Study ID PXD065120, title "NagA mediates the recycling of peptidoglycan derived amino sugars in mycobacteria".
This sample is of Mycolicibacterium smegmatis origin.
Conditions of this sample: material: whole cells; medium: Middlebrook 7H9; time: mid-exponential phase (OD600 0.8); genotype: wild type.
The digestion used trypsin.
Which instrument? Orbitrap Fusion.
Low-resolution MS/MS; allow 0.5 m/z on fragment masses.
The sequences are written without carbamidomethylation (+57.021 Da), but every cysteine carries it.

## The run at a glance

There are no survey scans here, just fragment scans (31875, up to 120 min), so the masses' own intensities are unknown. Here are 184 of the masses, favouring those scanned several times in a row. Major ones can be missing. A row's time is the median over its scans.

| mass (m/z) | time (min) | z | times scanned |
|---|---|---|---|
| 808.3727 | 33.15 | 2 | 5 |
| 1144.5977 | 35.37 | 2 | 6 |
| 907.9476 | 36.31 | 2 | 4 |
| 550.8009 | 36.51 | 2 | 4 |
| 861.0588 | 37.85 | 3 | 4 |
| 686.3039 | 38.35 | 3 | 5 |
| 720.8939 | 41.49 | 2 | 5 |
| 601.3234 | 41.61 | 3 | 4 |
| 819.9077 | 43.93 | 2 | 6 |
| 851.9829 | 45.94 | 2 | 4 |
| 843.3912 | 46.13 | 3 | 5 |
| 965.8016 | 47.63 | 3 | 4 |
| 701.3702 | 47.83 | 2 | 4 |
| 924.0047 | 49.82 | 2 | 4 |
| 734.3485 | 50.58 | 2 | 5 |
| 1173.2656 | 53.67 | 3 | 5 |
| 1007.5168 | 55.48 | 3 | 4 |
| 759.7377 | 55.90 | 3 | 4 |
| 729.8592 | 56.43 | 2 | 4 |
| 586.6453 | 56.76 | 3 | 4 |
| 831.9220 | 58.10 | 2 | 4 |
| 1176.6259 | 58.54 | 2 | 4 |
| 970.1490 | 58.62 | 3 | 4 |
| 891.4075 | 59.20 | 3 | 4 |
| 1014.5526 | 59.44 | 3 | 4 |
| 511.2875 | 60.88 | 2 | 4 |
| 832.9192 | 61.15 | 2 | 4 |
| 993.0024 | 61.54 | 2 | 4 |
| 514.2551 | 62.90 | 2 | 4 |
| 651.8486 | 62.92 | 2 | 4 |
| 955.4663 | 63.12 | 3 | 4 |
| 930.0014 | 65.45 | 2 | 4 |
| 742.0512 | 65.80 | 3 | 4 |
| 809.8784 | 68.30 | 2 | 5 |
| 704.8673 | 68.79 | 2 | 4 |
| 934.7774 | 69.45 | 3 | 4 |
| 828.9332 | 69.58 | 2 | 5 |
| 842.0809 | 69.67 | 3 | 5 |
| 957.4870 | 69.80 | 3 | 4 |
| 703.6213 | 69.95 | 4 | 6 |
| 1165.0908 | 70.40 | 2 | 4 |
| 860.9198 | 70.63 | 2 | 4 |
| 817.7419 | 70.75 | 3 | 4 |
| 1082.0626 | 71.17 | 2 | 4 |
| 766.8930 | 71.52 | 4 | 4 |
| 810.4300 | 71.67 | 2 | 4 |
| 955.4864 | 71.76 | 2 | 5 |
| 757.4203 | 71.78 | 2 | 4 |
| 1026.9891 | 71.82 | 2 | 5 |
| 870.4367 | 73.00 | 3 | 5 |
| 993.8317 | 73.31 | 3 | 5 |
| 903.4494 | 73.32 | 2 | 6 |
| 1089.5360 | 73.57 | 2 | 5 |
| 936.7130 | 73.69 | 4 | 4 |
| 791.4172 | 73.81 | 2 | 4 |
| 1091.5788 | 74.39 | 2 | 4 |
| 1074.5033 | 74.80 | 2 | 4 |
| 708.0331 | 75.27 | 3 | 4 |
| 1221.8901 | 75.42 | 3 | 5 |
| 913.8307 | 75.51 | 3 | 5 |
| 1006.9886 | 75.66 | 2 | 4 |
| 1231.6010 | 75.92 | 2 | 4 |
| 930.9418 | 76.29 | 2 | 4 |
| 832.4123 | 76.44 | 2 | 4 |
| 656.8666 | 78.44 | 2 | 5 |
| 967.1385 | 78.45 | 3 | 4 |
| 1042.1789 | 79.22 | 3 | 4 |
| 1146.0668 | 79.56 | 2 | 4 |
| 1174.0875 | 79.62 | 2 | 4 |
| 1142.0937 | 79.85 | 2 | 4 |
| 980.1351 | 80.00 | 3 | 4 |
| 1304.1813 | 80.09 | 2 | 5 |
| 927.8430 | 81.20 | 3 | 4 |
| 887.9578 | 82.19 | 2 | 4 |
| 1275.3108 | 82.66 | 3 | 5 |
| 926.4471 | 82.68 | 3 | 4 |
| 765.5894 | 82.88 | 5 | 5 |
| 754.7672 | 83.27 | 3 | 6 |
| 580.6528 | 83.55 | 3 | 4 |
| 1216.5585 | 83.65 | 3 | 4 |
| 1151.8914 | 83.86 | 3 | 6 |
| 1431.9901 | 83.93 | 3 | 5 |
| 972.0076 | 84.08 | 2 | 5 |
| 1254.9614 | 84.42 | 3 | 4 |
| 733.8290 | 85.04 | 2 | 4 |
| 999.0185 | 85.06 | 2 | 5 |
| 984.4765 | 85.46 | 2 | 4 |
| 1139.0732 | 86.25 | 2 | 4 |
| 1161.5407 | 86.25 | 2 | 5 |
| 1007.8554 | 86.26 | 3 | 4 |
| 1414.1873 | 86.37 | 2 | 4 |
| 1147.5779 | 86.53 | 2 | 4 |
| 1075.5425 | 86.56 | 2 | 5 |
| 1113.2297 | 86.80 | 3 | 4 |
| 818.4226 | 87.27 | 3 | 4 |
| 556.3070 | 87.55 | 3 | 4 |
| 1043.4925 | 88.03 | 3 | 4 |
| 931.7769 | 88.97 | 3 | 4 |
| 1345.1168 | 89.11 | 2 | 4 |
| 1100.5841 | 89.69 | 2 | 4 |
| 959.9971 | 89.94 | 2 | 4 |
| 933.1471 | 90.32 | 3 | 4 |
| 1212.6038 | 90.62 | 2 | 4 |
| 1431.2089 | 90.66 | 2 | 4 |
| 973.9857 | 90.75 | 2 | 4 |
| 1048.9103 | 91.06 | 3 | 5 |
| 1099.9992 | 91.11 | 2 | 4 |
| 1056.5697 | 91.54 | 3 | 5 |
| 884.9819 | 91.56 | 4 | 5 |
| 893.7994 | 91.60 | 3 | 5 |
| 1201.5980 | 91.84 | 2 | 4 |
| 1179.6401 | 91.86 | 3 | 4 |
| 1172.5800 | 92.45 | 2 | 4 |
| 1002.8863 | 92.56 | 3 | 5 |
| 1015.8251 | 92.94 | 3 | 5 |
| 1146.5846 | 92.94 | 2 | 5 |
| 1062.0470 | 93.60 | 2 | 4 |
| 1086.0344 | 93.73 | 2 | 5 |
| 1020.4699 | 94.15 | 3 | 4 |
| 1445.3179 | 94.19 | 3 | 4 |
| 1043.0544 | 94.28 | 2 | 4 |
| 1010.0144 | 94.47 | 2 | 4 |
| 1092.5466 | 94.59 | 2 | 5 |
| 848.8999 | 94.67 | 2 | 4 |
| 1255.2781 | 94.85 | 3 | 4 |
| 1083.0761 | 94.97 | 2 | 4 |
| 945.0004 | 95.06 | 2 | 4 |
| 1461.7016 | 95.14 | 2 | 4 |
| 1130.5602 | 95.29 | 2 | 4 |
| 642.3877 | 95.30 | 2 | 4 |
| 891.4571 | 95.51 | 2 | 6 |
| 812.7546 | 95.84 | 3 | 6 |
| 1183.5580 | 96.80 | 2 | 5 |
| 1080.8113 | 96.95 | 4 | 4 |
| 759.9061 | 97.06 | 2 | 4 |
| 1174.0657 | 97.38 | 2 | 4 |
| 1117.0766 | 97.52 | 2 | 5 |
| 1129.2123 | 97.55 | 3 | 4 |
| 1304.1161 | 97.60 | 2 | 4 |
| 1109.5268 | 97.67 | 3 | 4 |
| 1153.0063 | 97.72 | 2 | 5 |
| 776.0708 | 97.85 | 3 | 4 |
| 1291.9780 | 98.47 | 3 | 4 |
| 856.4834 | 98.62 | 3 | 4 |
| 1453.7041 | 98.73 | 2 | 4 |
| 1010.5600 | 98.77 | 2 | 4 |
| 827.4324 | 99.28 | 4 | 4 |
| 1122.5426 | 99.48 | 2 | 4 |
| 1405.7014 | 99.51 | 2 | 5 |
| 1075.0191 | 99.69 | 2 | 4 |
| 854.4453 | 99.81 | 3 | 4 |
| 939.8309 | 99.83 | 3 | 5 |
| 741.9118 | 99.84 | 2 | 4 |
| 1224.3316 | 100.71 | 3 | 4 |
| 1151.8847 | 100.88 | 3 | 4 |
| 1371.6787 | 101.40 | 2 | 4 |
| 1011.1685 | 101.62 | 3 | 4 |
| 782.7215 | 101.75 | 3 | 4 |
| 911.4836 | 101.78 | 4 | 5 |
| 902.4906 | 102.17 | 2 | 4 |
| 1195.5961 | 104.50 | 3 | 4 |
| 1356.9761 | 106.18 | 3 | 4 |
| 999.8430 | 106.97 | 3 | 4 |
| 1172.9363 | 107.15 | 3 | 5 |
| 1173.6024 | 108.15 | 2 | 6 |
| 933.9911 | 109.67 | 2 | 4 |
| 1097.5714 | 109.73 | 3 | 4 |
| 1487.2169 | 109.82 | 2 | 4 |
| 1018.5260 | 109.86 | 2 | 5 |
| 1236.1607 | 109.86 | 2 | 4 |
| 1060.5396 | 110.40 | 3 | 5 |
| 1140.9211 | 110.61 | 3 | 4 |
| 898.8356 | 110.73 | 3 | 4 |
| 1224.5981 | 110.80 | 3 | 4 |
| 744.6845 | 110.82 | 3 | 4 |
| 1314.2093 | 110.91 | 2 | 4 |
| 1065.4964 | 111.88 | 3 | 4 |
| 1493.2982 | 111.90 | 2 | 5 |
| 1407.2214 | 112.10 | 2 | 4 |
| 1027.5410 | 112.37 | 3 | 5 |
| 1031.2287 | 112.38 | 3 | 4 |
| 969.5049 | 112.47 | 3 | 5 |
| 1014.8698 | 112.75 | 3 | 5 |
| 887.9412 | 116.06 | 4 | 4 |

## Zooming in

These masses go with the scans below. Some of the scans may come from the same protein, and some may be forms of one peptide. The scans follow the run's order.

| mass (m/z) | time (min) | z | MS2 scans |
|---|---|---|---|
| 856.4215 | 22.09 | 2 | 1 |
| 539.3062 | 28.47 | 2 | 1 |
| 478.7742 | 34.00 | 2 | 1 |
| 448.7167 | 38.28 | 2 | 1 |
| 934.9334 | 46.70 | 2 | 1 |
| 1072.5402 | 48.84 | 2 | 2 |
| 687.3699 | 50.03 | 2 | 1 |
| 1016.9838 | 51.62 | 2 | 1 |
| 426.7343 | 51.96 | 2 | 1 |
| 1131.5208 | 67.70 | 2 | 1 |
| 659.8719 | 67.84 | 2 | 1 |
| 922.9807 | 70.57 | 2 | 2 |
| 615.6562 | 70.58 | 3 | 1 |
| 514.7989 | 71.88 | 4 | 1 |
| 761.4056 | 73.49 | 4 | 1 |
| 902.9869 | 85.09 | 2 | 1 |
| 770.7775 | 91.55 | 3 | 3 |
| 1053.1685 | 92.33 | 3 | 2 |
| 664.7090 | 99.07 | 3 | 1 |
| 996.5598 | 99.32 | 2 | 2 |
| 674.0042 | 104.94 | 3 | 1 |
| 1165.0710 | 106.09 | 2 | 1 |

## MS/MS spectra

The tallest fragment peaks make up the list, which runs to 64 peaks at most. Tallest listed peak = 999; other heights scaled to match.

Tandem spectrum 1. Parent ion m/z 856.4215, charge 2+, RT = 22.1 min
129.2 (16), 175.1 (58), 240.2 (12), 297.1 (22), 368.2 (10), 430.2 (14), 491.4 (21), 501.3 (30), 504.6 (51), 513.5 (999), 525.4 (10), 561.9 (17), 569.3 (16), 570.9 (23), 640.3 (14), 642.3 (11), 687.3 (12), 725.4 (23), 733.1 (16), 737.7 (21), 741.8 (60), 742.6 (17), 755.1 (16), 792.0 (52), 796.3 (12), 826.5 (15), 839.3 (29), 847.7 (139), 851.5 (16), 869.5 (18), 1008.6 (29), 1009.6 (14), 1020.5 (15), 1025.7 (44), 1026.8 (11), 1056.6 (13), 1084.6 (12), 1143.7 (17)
Candidate: EQGAGEDPATVRPTQR 90%
Assignments:
y9^2+: 513.5
precursor-H2O^2+: 847.7
y1: 175.1
y15^2+: 792.0
y9-H2O^2+: 504.6
y9: 1025.7
y4: 501.3
y9-NH3: 1008.6
y10^2+: 570.9
b3-H2O: 297.1
y9-NH3 isotope: 1009.6
y9 isotope: 1026.8

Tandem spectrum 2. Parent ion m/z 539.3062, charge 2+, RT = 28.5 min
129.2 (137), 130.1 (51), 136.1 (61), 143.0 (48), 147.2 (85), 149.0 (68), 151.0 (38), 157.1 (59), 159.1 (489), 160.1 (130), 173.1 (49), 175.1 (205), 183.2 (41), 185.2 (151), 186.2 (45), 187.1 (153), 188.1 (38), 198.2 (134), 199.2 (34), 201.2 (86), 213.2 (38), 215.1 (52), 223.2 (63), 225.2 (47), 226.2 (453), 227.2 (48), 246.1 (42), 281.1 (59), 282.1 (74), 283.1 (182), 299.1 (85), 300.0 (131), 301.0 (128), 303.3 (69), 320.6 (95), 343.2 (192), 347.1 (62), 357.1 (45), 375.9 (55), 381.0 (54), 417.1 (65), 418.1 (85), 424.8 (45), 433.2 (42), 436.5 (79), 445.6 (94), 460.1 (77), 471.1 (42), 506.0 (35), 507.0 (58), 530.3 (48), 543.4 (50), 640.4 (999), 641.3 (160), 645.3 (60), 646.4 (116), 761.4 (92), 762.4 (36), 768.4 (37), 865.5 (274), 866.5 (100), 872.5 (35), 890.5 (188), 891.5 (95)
Candidate: VIPQPAEPAR 99%
Assignments:
y6: 640.4
y8: 865.5
y1: 175.1
y3: 343.2
y6 isotope: 641.3
a2: 185.2
y8 isotope: 866.5
a3: 282.1
y1-H2O: 157.1
y5: 543.4
y2: 246.1
b2: 213.2
y7: 768.4

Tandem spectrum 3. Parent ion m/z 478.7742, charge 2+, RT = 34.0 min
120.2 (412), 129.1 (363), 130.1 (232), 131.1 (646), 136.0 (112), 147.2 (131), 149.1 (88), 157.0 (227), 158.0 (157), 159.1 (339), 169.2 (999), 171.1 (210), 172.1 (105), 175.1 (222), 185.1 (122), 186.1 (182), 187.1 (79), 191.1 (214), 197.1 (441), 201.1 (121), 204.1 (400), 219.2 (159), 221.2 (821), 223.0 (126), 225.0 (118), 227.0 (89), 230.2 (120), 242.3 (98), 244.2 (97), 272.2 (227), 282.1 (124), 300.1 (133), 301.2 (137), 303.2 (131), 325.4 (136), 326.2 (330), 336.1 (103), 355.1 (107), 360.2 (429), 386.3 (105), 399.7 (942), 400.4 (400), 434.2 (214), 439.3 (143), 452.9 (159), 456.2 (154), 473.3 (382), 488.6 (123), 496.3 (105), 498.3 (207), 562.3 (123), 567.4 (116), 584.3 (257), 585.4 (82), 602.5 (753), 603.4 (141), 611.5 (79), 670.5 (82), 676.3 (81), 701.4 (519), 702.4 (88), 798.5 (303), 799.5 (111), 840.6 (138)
Candidate: SAPVELGVGK 99%
Assignments:
y8^2+: 399.7
y6: 602.5
a2: 131.1
y7: 701.4
y4: 360.2
y2: 204.1
y5: 473.3
y1-H2O: 129.1
b2: 159.1
y8: 798.5
y2-H2O: 186.1
y6 isotope: 603.4
y3: 303.2
y1: 147.2
y8 isotope: 799.5
b4: 355.1
y7 isotope: 702.4

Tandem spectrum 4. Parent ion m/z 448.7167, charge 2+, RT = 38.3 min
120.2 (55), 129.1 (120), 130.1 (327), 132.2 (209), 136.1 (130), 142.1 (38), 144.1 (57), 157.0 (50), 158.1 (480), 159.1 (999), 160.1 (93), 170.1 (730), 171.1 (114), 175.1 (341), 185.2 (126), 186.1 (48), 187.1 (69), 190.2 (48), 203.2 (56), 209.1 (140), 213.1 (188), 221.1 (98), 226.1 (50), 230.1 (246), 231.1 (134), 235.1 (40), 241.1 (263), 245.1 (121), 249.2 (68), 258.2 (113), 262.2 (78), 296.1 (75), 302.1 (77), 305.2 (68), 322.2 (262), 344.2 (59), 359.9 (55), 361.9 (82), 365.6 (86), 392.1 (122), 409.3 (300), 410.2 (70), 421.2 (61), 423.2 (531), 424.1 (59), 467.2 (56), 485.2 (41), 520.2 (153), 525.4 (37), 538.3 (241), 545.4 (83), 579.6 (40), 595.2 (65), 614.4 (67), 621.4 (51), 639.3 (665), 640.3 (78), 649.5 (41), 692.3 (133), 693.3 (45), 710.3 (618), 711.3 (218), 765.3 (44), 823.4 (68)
Candidate: WATEFSR 99%
Assignments:
y5: 639.3
y6: 710.3
y1: 175.1
y3: 409.3
b2-NH3: 241.1
a2: 230.1
y4: 538.3
y6 isotope: 711.3
y3-NH3: 392.1
y2-NH3: 245.1
b2: 258.2
y5 isotope: 640.3
y2: 262.2
y3 isotope: 410.2
imm. F: 120.2
y5-H2O: 621.4

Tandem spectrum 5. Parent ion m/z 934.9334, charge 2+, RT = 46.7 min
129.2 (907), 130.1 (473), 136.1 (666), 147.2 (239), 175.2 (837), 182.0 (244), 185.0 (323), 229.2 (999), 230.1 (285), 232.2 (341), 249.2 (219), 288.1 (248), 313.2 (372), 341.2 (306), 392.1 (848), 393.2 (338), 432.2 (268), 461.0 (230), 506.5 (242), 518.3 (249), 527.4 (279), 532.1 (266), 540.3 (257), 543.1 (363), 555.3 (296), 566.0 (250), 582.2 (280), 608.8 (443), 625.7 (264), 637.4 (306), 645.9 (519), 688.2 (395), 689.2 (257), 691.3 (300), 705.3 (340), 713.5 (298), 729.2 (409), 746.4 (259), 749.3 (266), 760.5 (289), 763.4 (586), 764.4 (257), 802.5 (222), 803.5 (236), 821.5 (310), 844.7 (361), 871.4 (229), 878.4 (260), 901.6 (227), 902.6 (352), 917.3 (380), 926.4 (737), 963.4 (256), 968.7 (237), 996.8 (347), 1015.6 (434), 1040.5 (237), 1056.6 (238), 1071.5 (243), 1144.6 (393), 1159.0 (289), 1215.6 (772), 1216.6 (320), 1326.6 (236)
Candidate: NNYYVAEHDGTVSIMR 99%
Assignments:
b2: 229.2
b3: 392.1
y1: 175.2
y11: 1215.6
precursor-H2O^2+: 926.4
imm. Y: 136.1
y7: 763.4
y9: 1015.6
y10: 1144.6
y11 isotope: 1216.6
b4: 555.3
y8 or y15^2+: 878.4
y7-NH3: 746.4
y7 isotope: 764.4
y2-H2O: 288.1
y4: 506.5

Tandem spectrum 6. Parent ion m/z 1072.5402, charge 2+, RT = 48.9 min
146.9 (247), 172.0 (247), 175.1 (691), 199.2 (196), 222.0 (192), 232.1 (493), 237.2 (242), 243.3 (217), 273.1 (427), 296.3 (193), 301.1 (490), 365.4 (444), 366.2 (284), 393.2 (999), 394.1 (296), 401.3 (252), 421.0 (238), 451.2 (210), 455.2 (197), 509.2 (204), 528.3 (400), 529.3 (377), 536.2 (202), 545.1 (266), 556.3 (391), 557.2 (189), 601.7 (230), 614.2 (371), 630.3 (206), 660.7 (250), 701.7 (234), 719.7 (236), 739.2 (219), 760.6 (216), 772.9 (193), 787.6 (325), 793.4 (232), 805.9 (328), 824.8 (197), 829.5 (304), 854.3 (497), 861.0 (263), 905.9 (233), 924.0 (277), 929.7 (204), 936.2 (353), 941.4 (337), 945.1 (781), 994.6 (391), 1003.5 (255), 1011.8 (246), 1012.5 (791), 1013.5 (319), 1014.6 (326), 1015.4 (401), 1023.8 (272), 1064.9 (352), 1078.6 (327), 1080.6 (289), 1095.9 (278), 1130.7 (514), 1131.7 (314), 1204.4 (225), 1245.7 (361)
Candidate: VGVHYGTNADTAEQTAQLIR 99%
Assignments:
b4: 393.2
y17^2+: 945.1
y1: 175.1
y10: 1130.7
b5: 556.3
y18^2+: 994.6
y11: 1245.7
b10: 1014.6
y10 isotope: 1131.7
y7: 829.5
b4 isotope: 394.1
y3: 401.3
y6: 701.7
b15^2+: 772.9
b5 isotope: 557.2

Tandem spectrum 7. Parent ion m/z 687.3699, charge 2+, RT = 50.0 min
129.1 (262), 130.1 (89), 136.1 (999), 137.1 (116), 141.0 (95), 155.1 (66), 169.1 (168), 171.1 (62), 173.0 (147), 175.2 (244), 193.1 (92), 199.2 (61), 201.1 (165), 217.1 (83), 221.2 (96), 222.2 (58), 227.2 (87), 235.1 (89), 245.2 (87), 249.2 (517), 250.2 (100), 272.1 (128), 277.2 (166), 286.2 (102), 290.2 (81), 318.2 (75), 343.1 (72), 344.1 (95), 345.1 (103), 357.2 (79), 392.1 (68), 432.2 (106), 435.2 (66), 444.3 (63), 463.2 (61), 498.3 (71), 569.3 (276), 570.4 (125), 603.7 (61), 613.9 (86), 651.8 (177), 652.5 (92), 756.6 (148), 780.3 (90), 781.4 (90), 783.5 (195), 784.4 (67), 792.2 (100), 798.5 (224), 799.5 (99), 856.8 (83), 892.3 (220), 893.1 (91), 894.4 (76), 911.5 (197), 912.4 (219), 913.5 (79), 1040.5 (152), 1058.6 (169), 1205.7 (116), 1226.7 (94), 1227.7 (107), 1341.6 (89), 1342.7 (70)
Candidate: APFFITQHGLSR 99%
Assignments:
y5: 569.3
y1: 175.2
y7: 798.5
y8: 911.5
y11^2+: 651.8
y9: 1058.6
b2: 169.1
y5 isotope: 570.4
y10: 1205.7
y4: 432.2
y7 isotope: 799.5
a2: 141.0
y2-NH3: 245.2
y3-H2O: 357.2
y8-NH3: 894.4
a4: 435.2
y10^2+: 603.7
b4: 463.2

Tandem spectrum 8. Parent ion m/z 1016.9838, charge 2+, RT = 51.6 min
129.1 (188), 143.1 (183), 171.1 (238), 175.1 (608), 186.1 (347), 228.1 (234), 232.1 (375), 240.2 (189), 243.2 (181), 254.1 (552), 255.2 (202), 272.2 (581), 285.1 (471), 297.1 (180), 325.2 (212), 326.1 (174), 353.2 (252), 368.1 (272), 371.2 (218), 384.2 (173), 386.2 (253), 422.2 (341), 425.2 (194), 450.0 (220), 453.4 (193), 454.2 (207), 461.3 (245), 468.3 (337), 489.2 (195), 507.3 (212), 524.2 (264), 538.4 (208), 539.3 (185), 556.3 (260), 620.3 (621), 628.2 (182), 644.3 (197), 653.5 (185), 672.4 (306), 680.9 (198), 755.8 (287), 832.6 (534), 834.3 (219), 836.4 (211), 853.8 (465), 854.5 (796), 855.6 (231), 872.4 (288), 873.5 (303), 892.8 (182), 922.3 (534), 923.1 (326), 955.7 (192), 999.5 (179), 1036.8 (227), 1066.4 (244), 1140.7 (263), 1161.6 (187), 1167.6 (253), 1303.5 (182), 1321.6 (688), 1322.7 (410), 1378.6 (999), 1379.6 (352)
Candidate: GITVNAVGPGTTETDMNAER 99%
Assignments:
y13: 1378.6
y12: 1321.6
y5: 620.3
y1: 175.1
b3: 272.2
b3-H2O: 254.1
y12 isotope: 1322.7
y13 isotope: 1379.6
b5-NH3: 468.3
b6: 556.3
y10: 1167.6
b4-H2O: 353.2
y9: 1066.4
b2: 171.1
b4: 371.2
y7: 836.4
b6-H2O: 538.4
y13-H2O^2+: 680.9
y4: 489.2
a2: 143.1
y12-H2O: 1303.5

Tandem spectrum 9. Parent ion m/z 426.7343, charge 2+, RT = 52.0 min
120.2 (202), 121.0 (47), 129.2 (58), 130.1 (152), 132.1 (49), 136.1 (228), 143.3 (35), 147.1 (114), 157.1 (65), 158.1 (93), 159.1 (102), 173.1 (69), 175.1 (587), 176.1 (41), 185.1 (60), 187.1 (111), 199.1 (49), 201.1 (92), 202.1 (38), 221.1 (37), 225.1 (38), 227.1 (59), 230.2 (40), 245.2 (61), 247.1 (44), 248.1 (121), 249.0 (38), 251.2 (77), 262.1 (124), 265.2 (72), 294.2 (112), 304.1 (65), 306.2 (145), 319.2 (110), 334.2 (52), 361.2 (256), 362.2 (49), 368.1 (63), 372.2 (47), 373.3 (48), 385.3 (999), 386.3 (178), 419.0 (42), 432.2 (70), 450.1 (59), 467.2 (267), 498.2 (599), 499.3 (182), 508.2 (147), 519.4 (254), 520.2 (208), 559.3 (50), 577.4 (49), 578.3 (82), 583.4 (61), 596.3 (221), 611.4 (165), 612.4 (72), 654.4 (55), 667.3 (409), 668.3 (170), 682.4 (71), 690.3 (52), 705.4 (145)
Candidate: FWSLATK 90%
Assignments:
y5: 519.4
y1-NH3: 130.1
a2: 306.2
y6: 705.4
y2: 248.1
y1: 147.1
y3: 319.2
imm. W: 159.1
y4: 432.2
y1-H2O: 129.2
b2: 334.2
y2-H2O: 230.2

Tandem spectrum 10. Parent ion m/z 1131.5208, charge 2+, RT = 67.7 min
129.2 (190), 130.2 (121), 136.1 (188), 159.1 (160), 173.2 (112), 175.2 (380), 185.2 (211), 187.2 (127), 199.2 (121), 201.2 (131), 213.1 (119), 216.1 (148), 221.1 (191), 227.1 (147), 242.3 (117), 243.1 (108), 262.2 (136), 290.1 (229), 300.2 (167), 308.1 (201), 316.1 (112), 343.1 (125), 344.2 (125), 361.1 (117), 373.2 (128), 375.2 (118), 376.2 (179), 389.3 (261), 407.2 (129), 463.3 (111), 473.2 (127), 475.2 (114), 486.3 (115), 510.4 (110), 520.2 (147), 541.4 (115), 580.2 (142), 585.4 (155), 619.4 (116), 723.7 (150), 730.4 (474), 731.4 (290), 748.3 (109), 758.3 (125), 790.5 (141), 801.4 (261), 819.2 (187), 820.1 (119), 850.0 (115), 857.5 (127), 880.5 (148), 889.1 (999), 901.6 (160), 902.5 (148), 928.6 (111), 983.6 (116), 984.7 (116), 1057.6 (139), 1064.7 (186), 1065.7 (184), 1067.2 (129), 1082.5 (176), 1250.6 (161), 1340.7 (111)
Candidate: GYSVLVEMDADGSHAPEELSR 99%
Assignments:
y6: 730.4
y1: 175.2
y6 isotope: 731.4
y7: 801.4
b3-H2O: 290.1
b3: 308.1
b2: 221.1
imm. Y: 136.1
y10: 1082.5
y12-H2O: 1250.6
b5: 520.2
y2: 262.2
b4: 407.2
y3: 375.2
b6: 619.4
y4-H2O: 486.3
y17^2+: 928.6
b7: 748.3

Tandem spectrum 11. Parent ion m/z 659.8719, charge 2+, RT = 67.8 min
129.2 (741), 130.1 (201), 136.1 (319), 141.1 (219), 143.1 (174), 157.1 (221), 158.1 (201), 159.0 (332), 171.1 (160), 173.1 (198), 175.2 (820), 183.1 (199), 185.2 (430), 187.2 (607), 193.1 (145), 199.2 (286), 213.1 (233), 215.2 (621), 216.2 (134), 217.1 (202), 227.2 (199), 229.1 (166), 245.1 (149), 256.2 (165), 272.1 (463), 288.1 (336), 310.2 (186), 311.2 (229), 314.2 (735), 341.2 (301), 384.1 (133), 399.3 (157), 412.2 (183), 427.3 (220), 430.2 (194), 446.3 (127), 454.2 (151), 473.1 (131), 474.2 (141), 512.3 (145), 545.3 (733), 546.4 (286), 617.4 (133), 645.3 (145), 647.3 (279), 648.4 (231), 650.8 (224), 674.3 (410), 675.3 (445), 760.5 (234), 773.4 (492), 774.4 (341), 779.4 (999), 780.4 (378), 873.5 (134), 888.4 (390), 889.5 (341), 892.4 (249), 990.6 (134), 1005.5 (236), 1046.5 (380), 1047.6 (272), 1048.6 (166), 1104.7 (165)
Candidate: TLVIIPTYNER 99%
Assignments:
y6: 779.4
y1: 175.2
b3: 314.2
b2: 215.2
a2: 187.2
y6 isotope: 780.4
imm. Y: 136.1
y7: 892.4
y8: 1005.5
precursor-H2O^2+: 650.8
y1-H2O: 157.1
b4: 427.3
y9: 1104.7
a4: 399.3

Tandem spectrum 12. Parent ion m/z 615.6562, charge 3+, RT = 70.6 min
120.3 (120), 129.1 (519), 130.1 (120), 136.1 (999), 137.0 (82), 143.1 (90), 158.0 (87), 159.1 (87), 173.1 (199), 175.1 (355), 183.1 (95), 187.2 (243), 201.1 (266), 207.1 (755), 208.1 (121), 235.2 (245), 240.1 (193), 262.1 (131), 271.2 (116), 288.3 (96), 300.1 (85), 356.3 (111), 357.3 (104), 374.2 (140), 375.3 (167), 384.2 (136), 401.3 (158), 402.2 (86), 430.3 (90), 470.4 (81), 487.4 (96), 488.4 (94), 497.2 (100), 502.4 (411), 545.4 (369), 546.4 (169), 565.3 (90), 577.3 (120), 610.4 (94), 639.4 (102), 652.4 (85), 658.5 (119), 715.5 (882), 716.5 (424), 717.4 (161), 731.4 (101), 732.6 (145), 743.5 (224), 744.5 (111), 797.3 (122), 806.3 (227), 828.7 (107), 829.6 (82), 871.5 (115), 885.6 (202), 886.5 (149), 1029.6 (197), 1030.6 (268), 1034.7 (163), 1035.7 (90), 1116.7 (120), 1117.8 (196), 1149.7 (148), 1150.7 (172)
Candidate: AYFGEKDYQQLTLLR 99%
Assignments:
imm. Y: 136.1
a2: 207.1
y4: 502.4
y1: 175.1
y3^2+: 201.1
b2: 235.2
y13^2+: 806.3
y6: 743.5
y8: 1034.7
y3: 401.3
y9: 1149.7
y12^2+: 732.6
imm. F: 120.3
y7: 871.5
y6 isotope: 744.5
y10^2+: 639.4
y2: 288.3
y8 isotope: 1035.7

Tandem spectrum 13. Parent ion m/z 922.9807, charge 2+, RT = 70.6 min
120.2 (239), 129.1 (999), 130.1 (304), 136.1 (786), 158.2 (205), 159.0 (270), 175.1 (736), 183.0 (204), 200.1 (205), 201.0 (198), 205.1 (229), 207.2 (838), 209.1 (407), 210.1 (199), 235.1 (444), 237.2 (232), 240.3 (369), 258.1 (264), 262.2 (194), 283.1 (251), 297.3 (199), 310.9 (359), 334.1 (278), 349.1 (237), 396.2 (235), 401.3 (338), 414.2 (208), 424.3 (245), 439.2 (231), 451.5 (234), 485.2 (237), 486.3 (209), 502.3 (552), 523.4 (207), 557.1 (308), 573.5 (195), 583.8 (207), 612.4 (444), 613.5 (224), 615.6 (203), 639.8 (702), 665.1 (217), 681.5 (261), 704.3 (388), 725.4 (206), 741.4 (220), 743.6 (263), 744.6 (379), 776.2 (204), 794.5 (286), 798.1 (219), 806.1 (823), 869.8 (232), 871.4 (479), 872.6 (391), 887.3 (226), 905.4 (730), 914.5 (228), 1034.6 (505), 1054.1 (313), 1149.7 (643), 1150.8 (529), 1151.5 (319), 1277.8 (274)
The same neutral mass as scan 12, at another charge and at about the same time. Shared peaks include scan 12's y1, y3, y4, y6, y7, y8, y9 and y13^2+.
Candidate: AYFGEKDYQQLTLLR 99%
Assignments:
a2: 207.2
y13^2+: 806.1
imm. Y: 136.1
y1: 175.1
y9: 1149.7
y4: 502.3
y9 isotope: 1150.8
y8: 1034.6
y7: 871.4
b2: 235.1
y3: 401.3
y10: 1277.8
y6: 743.6
imm. F: 120.2
b4: 439.2
y1-NH3: 158.2
y5: 615.6

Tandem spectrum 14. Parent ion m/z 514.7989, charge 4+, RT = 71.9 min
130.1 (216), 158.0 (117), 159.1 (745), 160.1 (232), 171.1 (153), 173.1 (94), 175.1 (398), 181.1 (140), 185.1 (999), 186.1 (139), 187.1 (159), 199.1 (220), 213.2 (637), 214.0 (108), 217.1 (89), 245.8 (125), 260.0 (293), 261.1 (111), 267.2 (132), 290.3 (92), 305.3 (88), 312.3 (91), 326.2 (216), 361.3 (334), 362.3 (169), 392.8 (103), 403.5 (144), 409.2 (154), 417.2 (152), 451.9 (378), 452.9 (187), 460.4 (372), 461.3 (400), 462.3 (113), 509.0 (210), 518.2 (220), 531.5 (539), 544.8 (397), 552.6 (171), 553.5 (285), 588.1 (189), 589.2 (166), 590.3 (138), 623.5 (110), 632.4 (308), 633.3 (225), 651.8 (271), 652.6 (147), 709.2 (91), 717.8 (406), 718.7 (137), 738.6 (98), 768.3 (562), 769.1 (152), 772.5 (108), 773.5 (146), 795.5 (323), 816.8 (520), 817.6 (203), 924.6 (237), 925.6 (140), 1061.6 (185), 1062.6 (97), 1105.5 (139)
Candidate: IVLVPTMGALHEGHLTLVR 99%
Assignments:
a2: 185.1
b2: 213.2
y14^2+: 768.3
y9^2+: 531.5
y15^2+: 816.8
y13^2+: 717.8
y1: 175.1
y15^3+: 544.8
y7: 795.5
y12^2+: 651.8
y8: 924.6
b3: 326.2
y10^2+: 588.1
y9: 1061.6
y8 isotope: 925.6
y11^2+ or b6: 623.5
y9 isotope: 1062.6

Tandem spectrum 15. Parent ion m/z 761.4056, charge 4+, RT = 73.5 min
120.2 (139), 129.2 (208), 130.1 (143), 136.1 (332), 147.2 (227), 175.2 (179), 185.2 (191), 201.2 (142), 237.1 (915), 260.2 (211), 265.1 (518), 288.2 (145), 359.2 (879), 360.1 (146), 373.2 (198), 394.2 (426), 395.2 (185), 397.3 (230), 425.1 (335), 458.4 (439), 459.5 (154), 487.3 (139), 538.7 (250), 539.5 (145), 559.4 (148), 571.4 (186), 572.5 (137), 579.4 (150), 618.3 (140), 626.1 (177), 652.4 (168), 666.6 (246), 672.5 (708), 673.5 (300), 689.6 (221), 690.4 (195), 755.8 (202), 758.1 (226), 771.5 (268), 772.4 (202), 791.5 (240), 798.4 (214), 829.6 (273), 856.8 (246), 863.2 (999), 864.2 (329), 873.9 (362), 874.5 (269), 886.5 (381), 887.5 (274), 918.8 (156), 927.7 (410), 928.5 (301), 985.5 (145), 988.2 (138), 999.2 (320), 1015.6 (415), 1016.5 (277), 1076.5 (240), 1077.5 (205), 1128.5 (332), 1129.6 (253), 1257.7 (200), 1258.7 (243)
Candidate: TSVHPGPLGDDLEGSSRPGHFAGVLTVVLK 99%
Assignments:
y17^2+: 863.2
y3: 359.2
y6: 672.5
y4: 458.4
y18^2+: 927.7
y26^3+: 873.9
b4: 425.1
b20^2+: 999.2
y6 isotope: 673.5
y7: 771.5
b11^2+: 538.7
b20^3+: 666.6
b11: 1076.5
y1: 147.2
y2: 260.2
b11 isotope: 1077.5
y4 isotope: 459.5
y5: 559.4
y3 isotope: 360.1
b3: 288.2

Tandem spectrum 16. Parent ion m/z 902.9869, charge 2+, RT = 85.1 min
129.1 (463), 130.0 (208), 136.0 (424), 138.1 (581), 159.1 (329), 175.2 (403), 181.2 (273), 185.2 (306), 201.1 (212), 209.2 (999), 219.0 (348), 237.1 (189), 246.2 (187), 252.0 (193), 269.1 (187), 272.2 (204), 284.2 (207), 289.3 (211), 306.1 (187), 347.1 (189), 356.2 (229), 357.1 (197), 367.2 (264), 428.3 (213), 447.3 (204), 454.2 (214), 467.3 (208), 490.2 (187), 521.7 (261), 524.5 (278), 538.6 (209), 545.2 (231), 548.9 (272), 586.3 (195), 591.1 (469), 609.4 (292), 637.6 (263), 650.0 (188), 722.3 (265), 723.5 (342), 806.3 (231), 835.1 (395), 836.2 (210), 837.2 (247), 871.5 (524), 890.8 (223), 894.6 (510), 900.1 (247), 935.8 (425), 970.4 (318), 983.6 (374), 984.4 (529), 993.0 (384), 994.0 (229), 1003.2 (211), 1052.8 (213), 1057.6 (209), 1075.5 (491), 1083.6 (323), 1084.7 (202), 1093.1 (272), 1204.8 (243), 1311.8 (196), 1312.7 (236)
Candidate: HADGLDILVNNAGILGGR 99%
Assignments:
b2: 209.2
y9: 871.5
y1: 175.2
y11: 1083.6
y10: 970.4
b6: 609.4
a2: 181.2
b7: 722.3
y3: 289.3
y3-NH3: 272.2
y11 isotope: 1084.7
y13: 1311.8
b3-H2O: 306.1

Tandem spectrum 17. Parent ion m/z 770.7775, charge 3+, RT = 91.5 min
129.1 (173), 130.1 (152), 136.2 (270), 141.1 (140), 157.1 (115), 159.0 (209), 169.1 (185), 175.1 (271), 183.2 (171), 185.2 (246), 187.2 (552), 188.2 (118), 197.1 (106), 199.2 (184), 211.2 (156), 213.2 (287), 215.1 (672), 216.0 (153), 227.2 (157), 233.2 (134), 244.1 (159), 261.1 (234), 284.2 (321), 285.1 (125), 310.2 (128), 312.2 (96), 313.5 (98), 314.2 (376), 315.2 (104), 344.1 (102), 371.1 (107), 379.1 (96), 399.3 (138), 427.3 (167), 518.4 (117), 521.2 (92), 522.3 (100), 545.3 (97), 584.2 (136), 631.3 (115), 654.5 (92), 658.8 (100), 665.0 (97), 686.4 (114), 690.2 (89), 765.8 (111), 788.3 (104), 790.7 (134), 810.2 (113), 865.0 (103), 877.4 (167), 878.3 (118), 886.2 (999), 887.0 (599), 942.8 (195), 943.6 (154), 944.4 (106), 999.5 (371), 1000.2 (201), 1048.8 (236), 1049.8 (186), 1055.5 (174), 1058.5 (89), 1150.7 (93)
Compared with scan 11, the neutral mass is about 991.58 Da heavier. Shared peaks include that scan's b2, b3, b4 and y1.
Candidate: TLVIIPTYNERENLPLIVGR 90%
Assignments:
y15^2+: 886.2
b2: 215.1
a2: 187.2
b3: 314.2
y17^2+: 999.5
y1: 175.1
imm. Y: 136.2
y18^2+: 1048.8
y16^2+: 942.8
b4: 427.3
y10^2+: 584.2
b2-H2O: 197.1
y6: 654.5

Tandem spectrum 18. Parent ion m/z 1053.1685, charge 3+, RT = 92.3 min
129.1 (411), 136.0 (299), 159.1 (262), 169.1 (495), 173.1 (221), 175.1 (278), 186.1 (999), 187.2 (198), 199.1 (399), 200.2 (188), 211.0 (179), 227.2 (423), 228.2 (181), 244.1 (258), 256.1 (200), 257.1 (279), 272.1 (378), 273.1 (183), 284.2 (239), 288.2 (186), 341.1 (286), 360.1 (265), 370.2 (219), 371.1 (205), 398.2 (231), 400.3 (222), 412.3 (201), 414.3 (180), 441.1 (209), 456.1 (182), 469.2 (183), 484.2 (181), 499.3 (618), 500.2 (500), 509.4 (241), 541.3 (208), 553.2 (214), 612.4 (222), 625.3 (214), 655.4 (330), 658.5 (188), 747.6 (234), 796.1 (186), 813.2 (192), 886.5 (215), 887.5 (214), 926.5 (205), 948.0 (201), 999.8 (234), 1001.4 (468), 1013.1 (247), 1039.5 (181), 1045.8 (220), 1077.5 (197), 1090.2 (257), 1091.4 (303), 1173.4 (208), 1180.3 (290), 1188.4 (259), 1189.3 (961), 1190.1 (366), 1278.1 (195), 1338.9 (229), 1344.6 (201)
Candidate: GQAPEGGWPVIAWAHGTVGLGDDCAPSAQPR 90%
Assignments:
b2: 186.1
b2-NH3: 169.1
y9: 1001.4
b3^2+: 129.1
y2: 272.1
y6: 655.4
b3: 257.1
y1: 175.1
imm. W: 159.1
y23^2+: 1188.4
y21^2+: 1090.2
y3: 400.3
y8: 886.5
y11: 1173.4
b27^2+: 1344.6

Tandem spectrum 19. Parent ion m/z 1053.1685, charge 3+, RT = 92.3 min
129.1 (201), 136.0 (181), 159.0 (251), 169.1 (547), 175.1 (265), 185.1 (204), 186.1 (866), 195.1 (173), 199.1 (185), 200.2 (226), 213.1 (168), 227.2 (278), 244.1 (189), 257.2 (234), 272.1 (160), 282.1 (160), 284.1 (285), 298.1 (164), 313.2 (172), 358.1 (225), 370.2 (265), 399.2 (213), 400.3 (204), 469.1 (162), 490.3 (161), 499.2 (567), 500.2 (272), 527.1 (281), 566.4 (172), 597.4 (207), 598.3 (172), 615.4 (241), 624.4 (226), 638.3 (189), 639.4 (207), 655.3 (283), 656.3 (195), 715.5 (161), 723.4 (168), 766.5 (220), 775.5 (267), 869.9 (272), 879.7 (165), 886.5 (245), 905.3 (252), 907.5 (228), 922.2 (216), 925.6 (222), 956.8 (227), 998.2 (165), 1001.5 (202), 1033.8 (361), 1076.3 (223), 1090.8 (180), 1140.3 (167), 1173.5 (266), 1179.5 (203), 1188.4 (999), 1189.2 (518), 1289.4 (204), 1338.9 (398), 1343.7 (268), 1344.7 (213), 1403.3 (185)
The same precursor as scan 18 and at about the same time. Shared peaks include that scan's y1, y2, y3, y6, y8, y9, y11 and y23^2+.
Candidate: GQAPEGGWPVIAWAHGTVGLGDDCAPSAQPR 99%
Assignments:
y23^2+: 1188.4
b2: 186.1
b2-NH3: 169.1
y20^2+: 1033.8
y6: 655.3
y17^2+: 869.9
y13: 1343.7
y11: 1173.5
y1: 175.1
imm. W: 159.0
y8: 886.5
b3: 257.2
y13 isotope: 1344.7
b7: 597.4
y3: 400.3
y9: 1001.5
y6-NH3: 638.3
y19^2+: 998.2
y2: 272.1

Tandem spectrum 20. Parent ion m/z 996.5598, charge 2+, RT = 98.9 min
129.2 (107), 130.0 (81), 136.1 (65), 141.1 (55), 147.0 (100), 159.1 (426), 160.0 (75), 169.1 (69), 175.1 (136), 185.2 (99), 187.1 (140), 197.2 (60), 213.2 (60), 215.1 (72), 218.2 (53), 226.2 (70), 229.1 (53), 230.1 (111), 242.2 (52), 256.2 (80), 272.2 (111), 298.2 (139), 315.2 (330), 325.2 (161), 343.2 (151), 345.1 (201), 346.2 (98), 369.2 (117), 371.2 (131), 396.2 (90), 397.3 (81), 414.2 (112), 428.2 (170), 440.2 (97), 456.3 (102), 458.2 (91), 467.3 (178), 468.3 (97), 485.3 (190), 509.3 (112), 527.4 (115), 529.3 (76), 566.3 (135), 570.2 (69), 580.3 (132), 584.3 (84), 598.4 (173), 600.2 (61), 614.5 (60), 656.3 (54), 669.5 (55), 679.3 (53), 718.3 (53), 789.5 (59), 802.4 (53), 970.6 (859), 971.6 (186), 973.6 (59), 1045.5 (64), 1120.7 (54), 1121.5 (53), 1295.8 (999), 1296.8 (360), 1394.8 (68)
Candidate: AGTLIAAVPLDPALSVAGAER 99%
Assignments:
y13: 1295.8
y10: 970.6
y13 isotope: 1296.8
a4: 315.2
y5-H2O: 485.3
y10 isotope: 971.6
b7: 598.4
a5: 428.2
b4-H2O: 325.2
b4: 343.2
y1: 175.1
b7-H2O: 580.3
b6: 527.4
b6-H2O: 509.3
y4-H2O: 414.2
b3: 230.1
b2: 129.2
b5: 456.3
y6-H2O: 584.3
y14: 1394.8
a8: 669.5
y8: 802.4

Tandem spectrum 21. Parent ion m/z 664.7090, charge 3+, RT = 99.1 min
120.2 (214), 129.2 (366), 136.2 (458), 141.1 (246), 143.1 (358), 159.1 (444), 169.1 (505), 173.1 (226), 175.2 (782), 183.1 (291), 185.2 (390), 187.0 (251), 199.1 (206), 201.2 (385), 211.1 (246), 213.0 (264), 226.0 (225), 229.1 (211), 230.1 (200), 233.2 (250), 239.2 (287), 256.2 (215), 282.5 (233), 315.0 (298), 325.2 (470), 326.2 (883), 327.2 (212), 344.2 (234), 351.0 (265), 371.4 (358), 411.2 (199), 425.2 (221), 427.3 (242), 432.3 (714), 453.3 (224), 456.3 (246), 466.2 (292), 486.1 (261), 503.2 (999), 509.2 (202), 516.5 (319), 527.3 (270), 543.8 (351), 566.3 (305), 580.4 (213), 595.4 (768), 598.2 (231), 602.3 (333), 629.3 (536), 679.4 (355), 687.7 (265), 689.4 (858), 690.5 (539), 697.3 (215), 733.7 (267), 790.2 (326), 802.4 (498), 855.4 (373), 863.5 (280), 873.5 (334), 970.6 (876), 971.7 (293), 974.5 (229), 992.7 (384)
The same neutral mass as scan 20, at another charge and at about the same time. The peaks in common include that scan's b2, b5, b6, b7, y1, y8 and y10.
Candidate: AGTLIAAVPLDPALSVAGAER 99%
Assignments:
y5: 503.2
y10: 970.6
y7: 689.4
y1: 175.2
y4: 432.3
y8: 802.4
b4-H2O: 325.2
b2: 129.2
y11^2+: 543.8
y9: 873.5
y6: 602.3
y10 isotope: 971.7
b6: 527.3
y15^2+: 733.7
y10^2+: 486.1
b5: 456.3
b7: 598.2
b7-H2O: 580.4
b6-H2O: 509.2

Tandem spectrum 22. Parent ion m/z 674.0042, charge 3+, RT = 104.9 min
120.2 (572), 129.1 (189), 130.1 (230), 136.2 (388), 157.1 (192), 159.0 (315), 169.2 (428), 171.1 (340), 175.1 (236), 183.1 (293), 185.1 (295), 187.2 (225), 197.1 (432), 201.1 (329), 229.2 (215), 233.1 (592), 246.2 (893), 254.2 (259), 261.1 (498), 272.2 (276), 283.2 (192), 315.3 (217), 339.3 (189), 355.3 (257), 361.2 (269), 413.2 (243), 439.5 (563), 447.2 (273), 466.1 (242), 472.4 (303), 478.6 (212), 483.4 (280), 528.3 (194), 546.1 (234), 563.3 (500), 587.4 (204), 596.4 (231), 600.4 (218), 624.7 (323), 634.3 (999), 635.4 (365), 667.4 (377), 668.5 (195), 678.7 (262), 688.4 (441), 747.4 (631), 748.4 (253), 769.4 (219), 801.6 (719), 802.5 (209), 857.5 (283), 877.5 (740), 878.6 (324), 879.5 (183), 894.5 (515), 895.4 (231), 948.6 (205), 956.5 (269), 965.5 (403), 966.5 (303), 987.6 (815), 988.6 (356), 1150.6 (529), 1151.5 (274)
Candidate: VAQADDISGVVAFLASDDAR 99%
Assignments:
y6: 634.3
y2: 246.2
y7: 747.4
imm. F: 120.2
y8: 894.5
y5: 563.3
y9: 965.5
y6 isotope: 635.4
b2: 171.1
y9 isotope: 966.5
b9: 857.5
y9^2+: 483.4
y3: 361.2
b10: 956.5
y7 isotope: 748.4
y1: 175.1
y8 isotope: 895.4
b6: 600.4
y2-NH3: 229.2
b10^2+: 478.6
b11^2+: 528.3
y1-H2O: 157.1

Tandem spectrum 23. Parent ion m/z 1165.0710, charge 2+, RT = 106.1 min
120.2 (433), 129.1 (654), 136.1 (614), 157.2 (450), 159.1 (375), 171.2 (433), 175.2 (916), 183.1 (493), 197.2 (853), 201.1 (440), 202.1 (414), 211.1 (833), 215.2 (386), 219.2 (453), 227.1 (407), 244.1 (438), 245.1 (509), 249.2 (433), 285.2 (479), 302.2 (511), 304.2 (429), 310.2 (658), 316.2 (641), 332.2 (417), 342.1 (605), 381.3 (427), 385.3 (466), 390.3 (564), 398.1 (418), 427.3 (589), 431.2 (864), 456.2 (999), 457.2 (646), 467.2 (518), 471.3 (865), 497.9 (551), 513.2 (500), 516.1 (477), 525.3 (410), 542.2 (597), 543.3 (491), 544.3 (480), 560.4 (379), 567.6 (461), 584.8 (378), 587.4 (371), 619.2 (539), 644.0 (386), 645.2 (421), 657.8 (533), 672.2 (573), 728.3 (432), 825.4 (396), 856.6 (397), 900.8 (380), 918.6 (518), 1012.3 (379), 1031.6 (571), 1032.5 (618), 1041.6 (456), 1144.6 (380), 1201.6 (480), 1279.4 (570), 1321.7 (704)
Candidate: IPFADLTEQTYDEVFAVNTR 90%
Assignments:
y1: 175.2
b2: 211.1
imm. Y: 136.1
y3: 390.3
y11^2+: 657.8
a2: 183.1
y1-H2O: 157.2
imm. F: 120.2
y5: 560.4

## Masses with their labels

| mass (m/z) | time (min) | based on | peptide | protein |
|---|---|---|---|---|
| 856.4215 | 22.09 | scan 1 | EQGAGEDPATVRPTQR | ppm1 |
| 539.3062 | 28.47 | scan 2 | VIPQPAEPAR | Serine/threonine protein phosphatase PstP (A0QNG5) |
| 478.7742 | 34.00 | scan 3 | SAPVELGVGK | DUF4007 domain-containing protein (A0QRU6) |
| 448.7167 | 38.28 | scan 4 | WATEFSR | Secretory lipase (I7G6E2) |
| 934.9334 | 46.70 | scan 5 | NNYYVAEHDGTVSIMR | Serine/threonine protein phosphatase PstP (A0QNG5) |
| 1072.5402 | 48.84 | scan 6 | VGVHYGTNADTAEQTAQLIR | 3-ketoacyl-ACP/CoA redutase (A0QU03) |
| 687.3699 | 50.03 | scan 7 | APFFITQHGLSR | 3-ketoacyl-ACP/CoA redutase (A0QU03) |
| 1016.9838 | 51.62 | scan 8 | GITVNAVGPGTTETDMNAER | 3-ketoacyl-ACP/CoA redutase (A0QU03) |
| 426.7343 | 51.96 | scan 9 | FWSLATK | DUF4007 domain-containing protein (A0QRU6) |
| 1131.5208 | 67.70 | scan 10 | GYSVLVEMDADGSHAPEELSR | ppm1 |
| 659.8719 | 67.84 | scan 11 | TLVIIPTYNER | ppm1 |
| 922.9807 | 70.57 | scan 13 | AYFGEKDYQQLTLLR | panC |
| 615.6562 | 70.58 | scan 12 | AYFGEKDYQQLTLLR | panC |
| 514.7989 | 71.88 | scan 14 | IVLVPTMGALHEGHLTLVR | panC |
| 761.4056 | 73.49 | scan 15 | TSVHPGPLGDDLEGSSRPGHFAGVLTVVLK | panC |
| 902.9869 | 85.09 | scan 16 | HADGLDILVNNAGILGGR | 3-ketoacyl-ACP/CoA redutase (A0QU03) |
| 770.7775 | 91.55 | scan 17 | TLVIIPTYNERENLPLIVGR | ppm1 |
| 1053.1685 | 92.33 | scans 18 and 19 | GQAPEGGWPVIAWAHGTVGLGDDCAPSAQPR | Secretory lipase (I7G6E2) |
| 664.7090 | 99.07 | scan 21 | AGTLIAAVPLDPALSVAGAER | Secretory lipase (I7G6E2) |
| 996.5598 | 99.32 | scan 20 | AGTLIAAVPLDPALSVAGAER | Secretory lipase (I7G6E2) |
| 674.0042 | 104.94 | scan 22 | VAQADDISGVVAFLASDDAR | 3-ketoacyl-ACP/CoA redutase (A0QU03) |
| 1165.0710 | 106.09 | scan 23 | IPFADLTEQTYDEVFAVNTR | 3-ketoacyl-ACP/CoA redutase (A0QU03) |

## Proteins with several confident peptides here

- Scans 1, 10, 11 and 17: 4 peptides of Polyprenol monophosphomannose synthase (ppm1, A0QZ12). These scans cover residues 8-43 and 105-125 of its 265 residues.
- Scans 2 and 5: 2 peptides of Serine/threonine protein phosphatase PstP (MSMEG_0033, A0QNG5). These scans cover residues 281-290 and 322-337 of its 512 residues.
- Scans 3 and 9: 2 peptides of DUF4007 domain-containing protein (MSMEG_1243, A0QRU6). These scans cover residues 42-51 and 59-65 of its 357 residues.
- Scans 4, 18, 19, 20 and 21: 3 peptides of Secretory lipase (MSMEI_2321, I7G6E2). These scans cover residues 48-68, 95-125 and 205-211 of its 397 residues.
- Scans 6, 7, 8, 16, 22 and 23: 6 peptides of 3-ketoacyl-ACP/CoA redutase (MSMEG_2029, A0QU03). These scans cover residues 36-55, 84-133, 181-200 and 219-238 of its 253 residues.
- Scans 12, 13, 14 and 15: 3 peptides of Pantothenate synthetase (panC, A0R580). These scans cover residues 37-55, 119-148 and 158-172 of its 314 residues.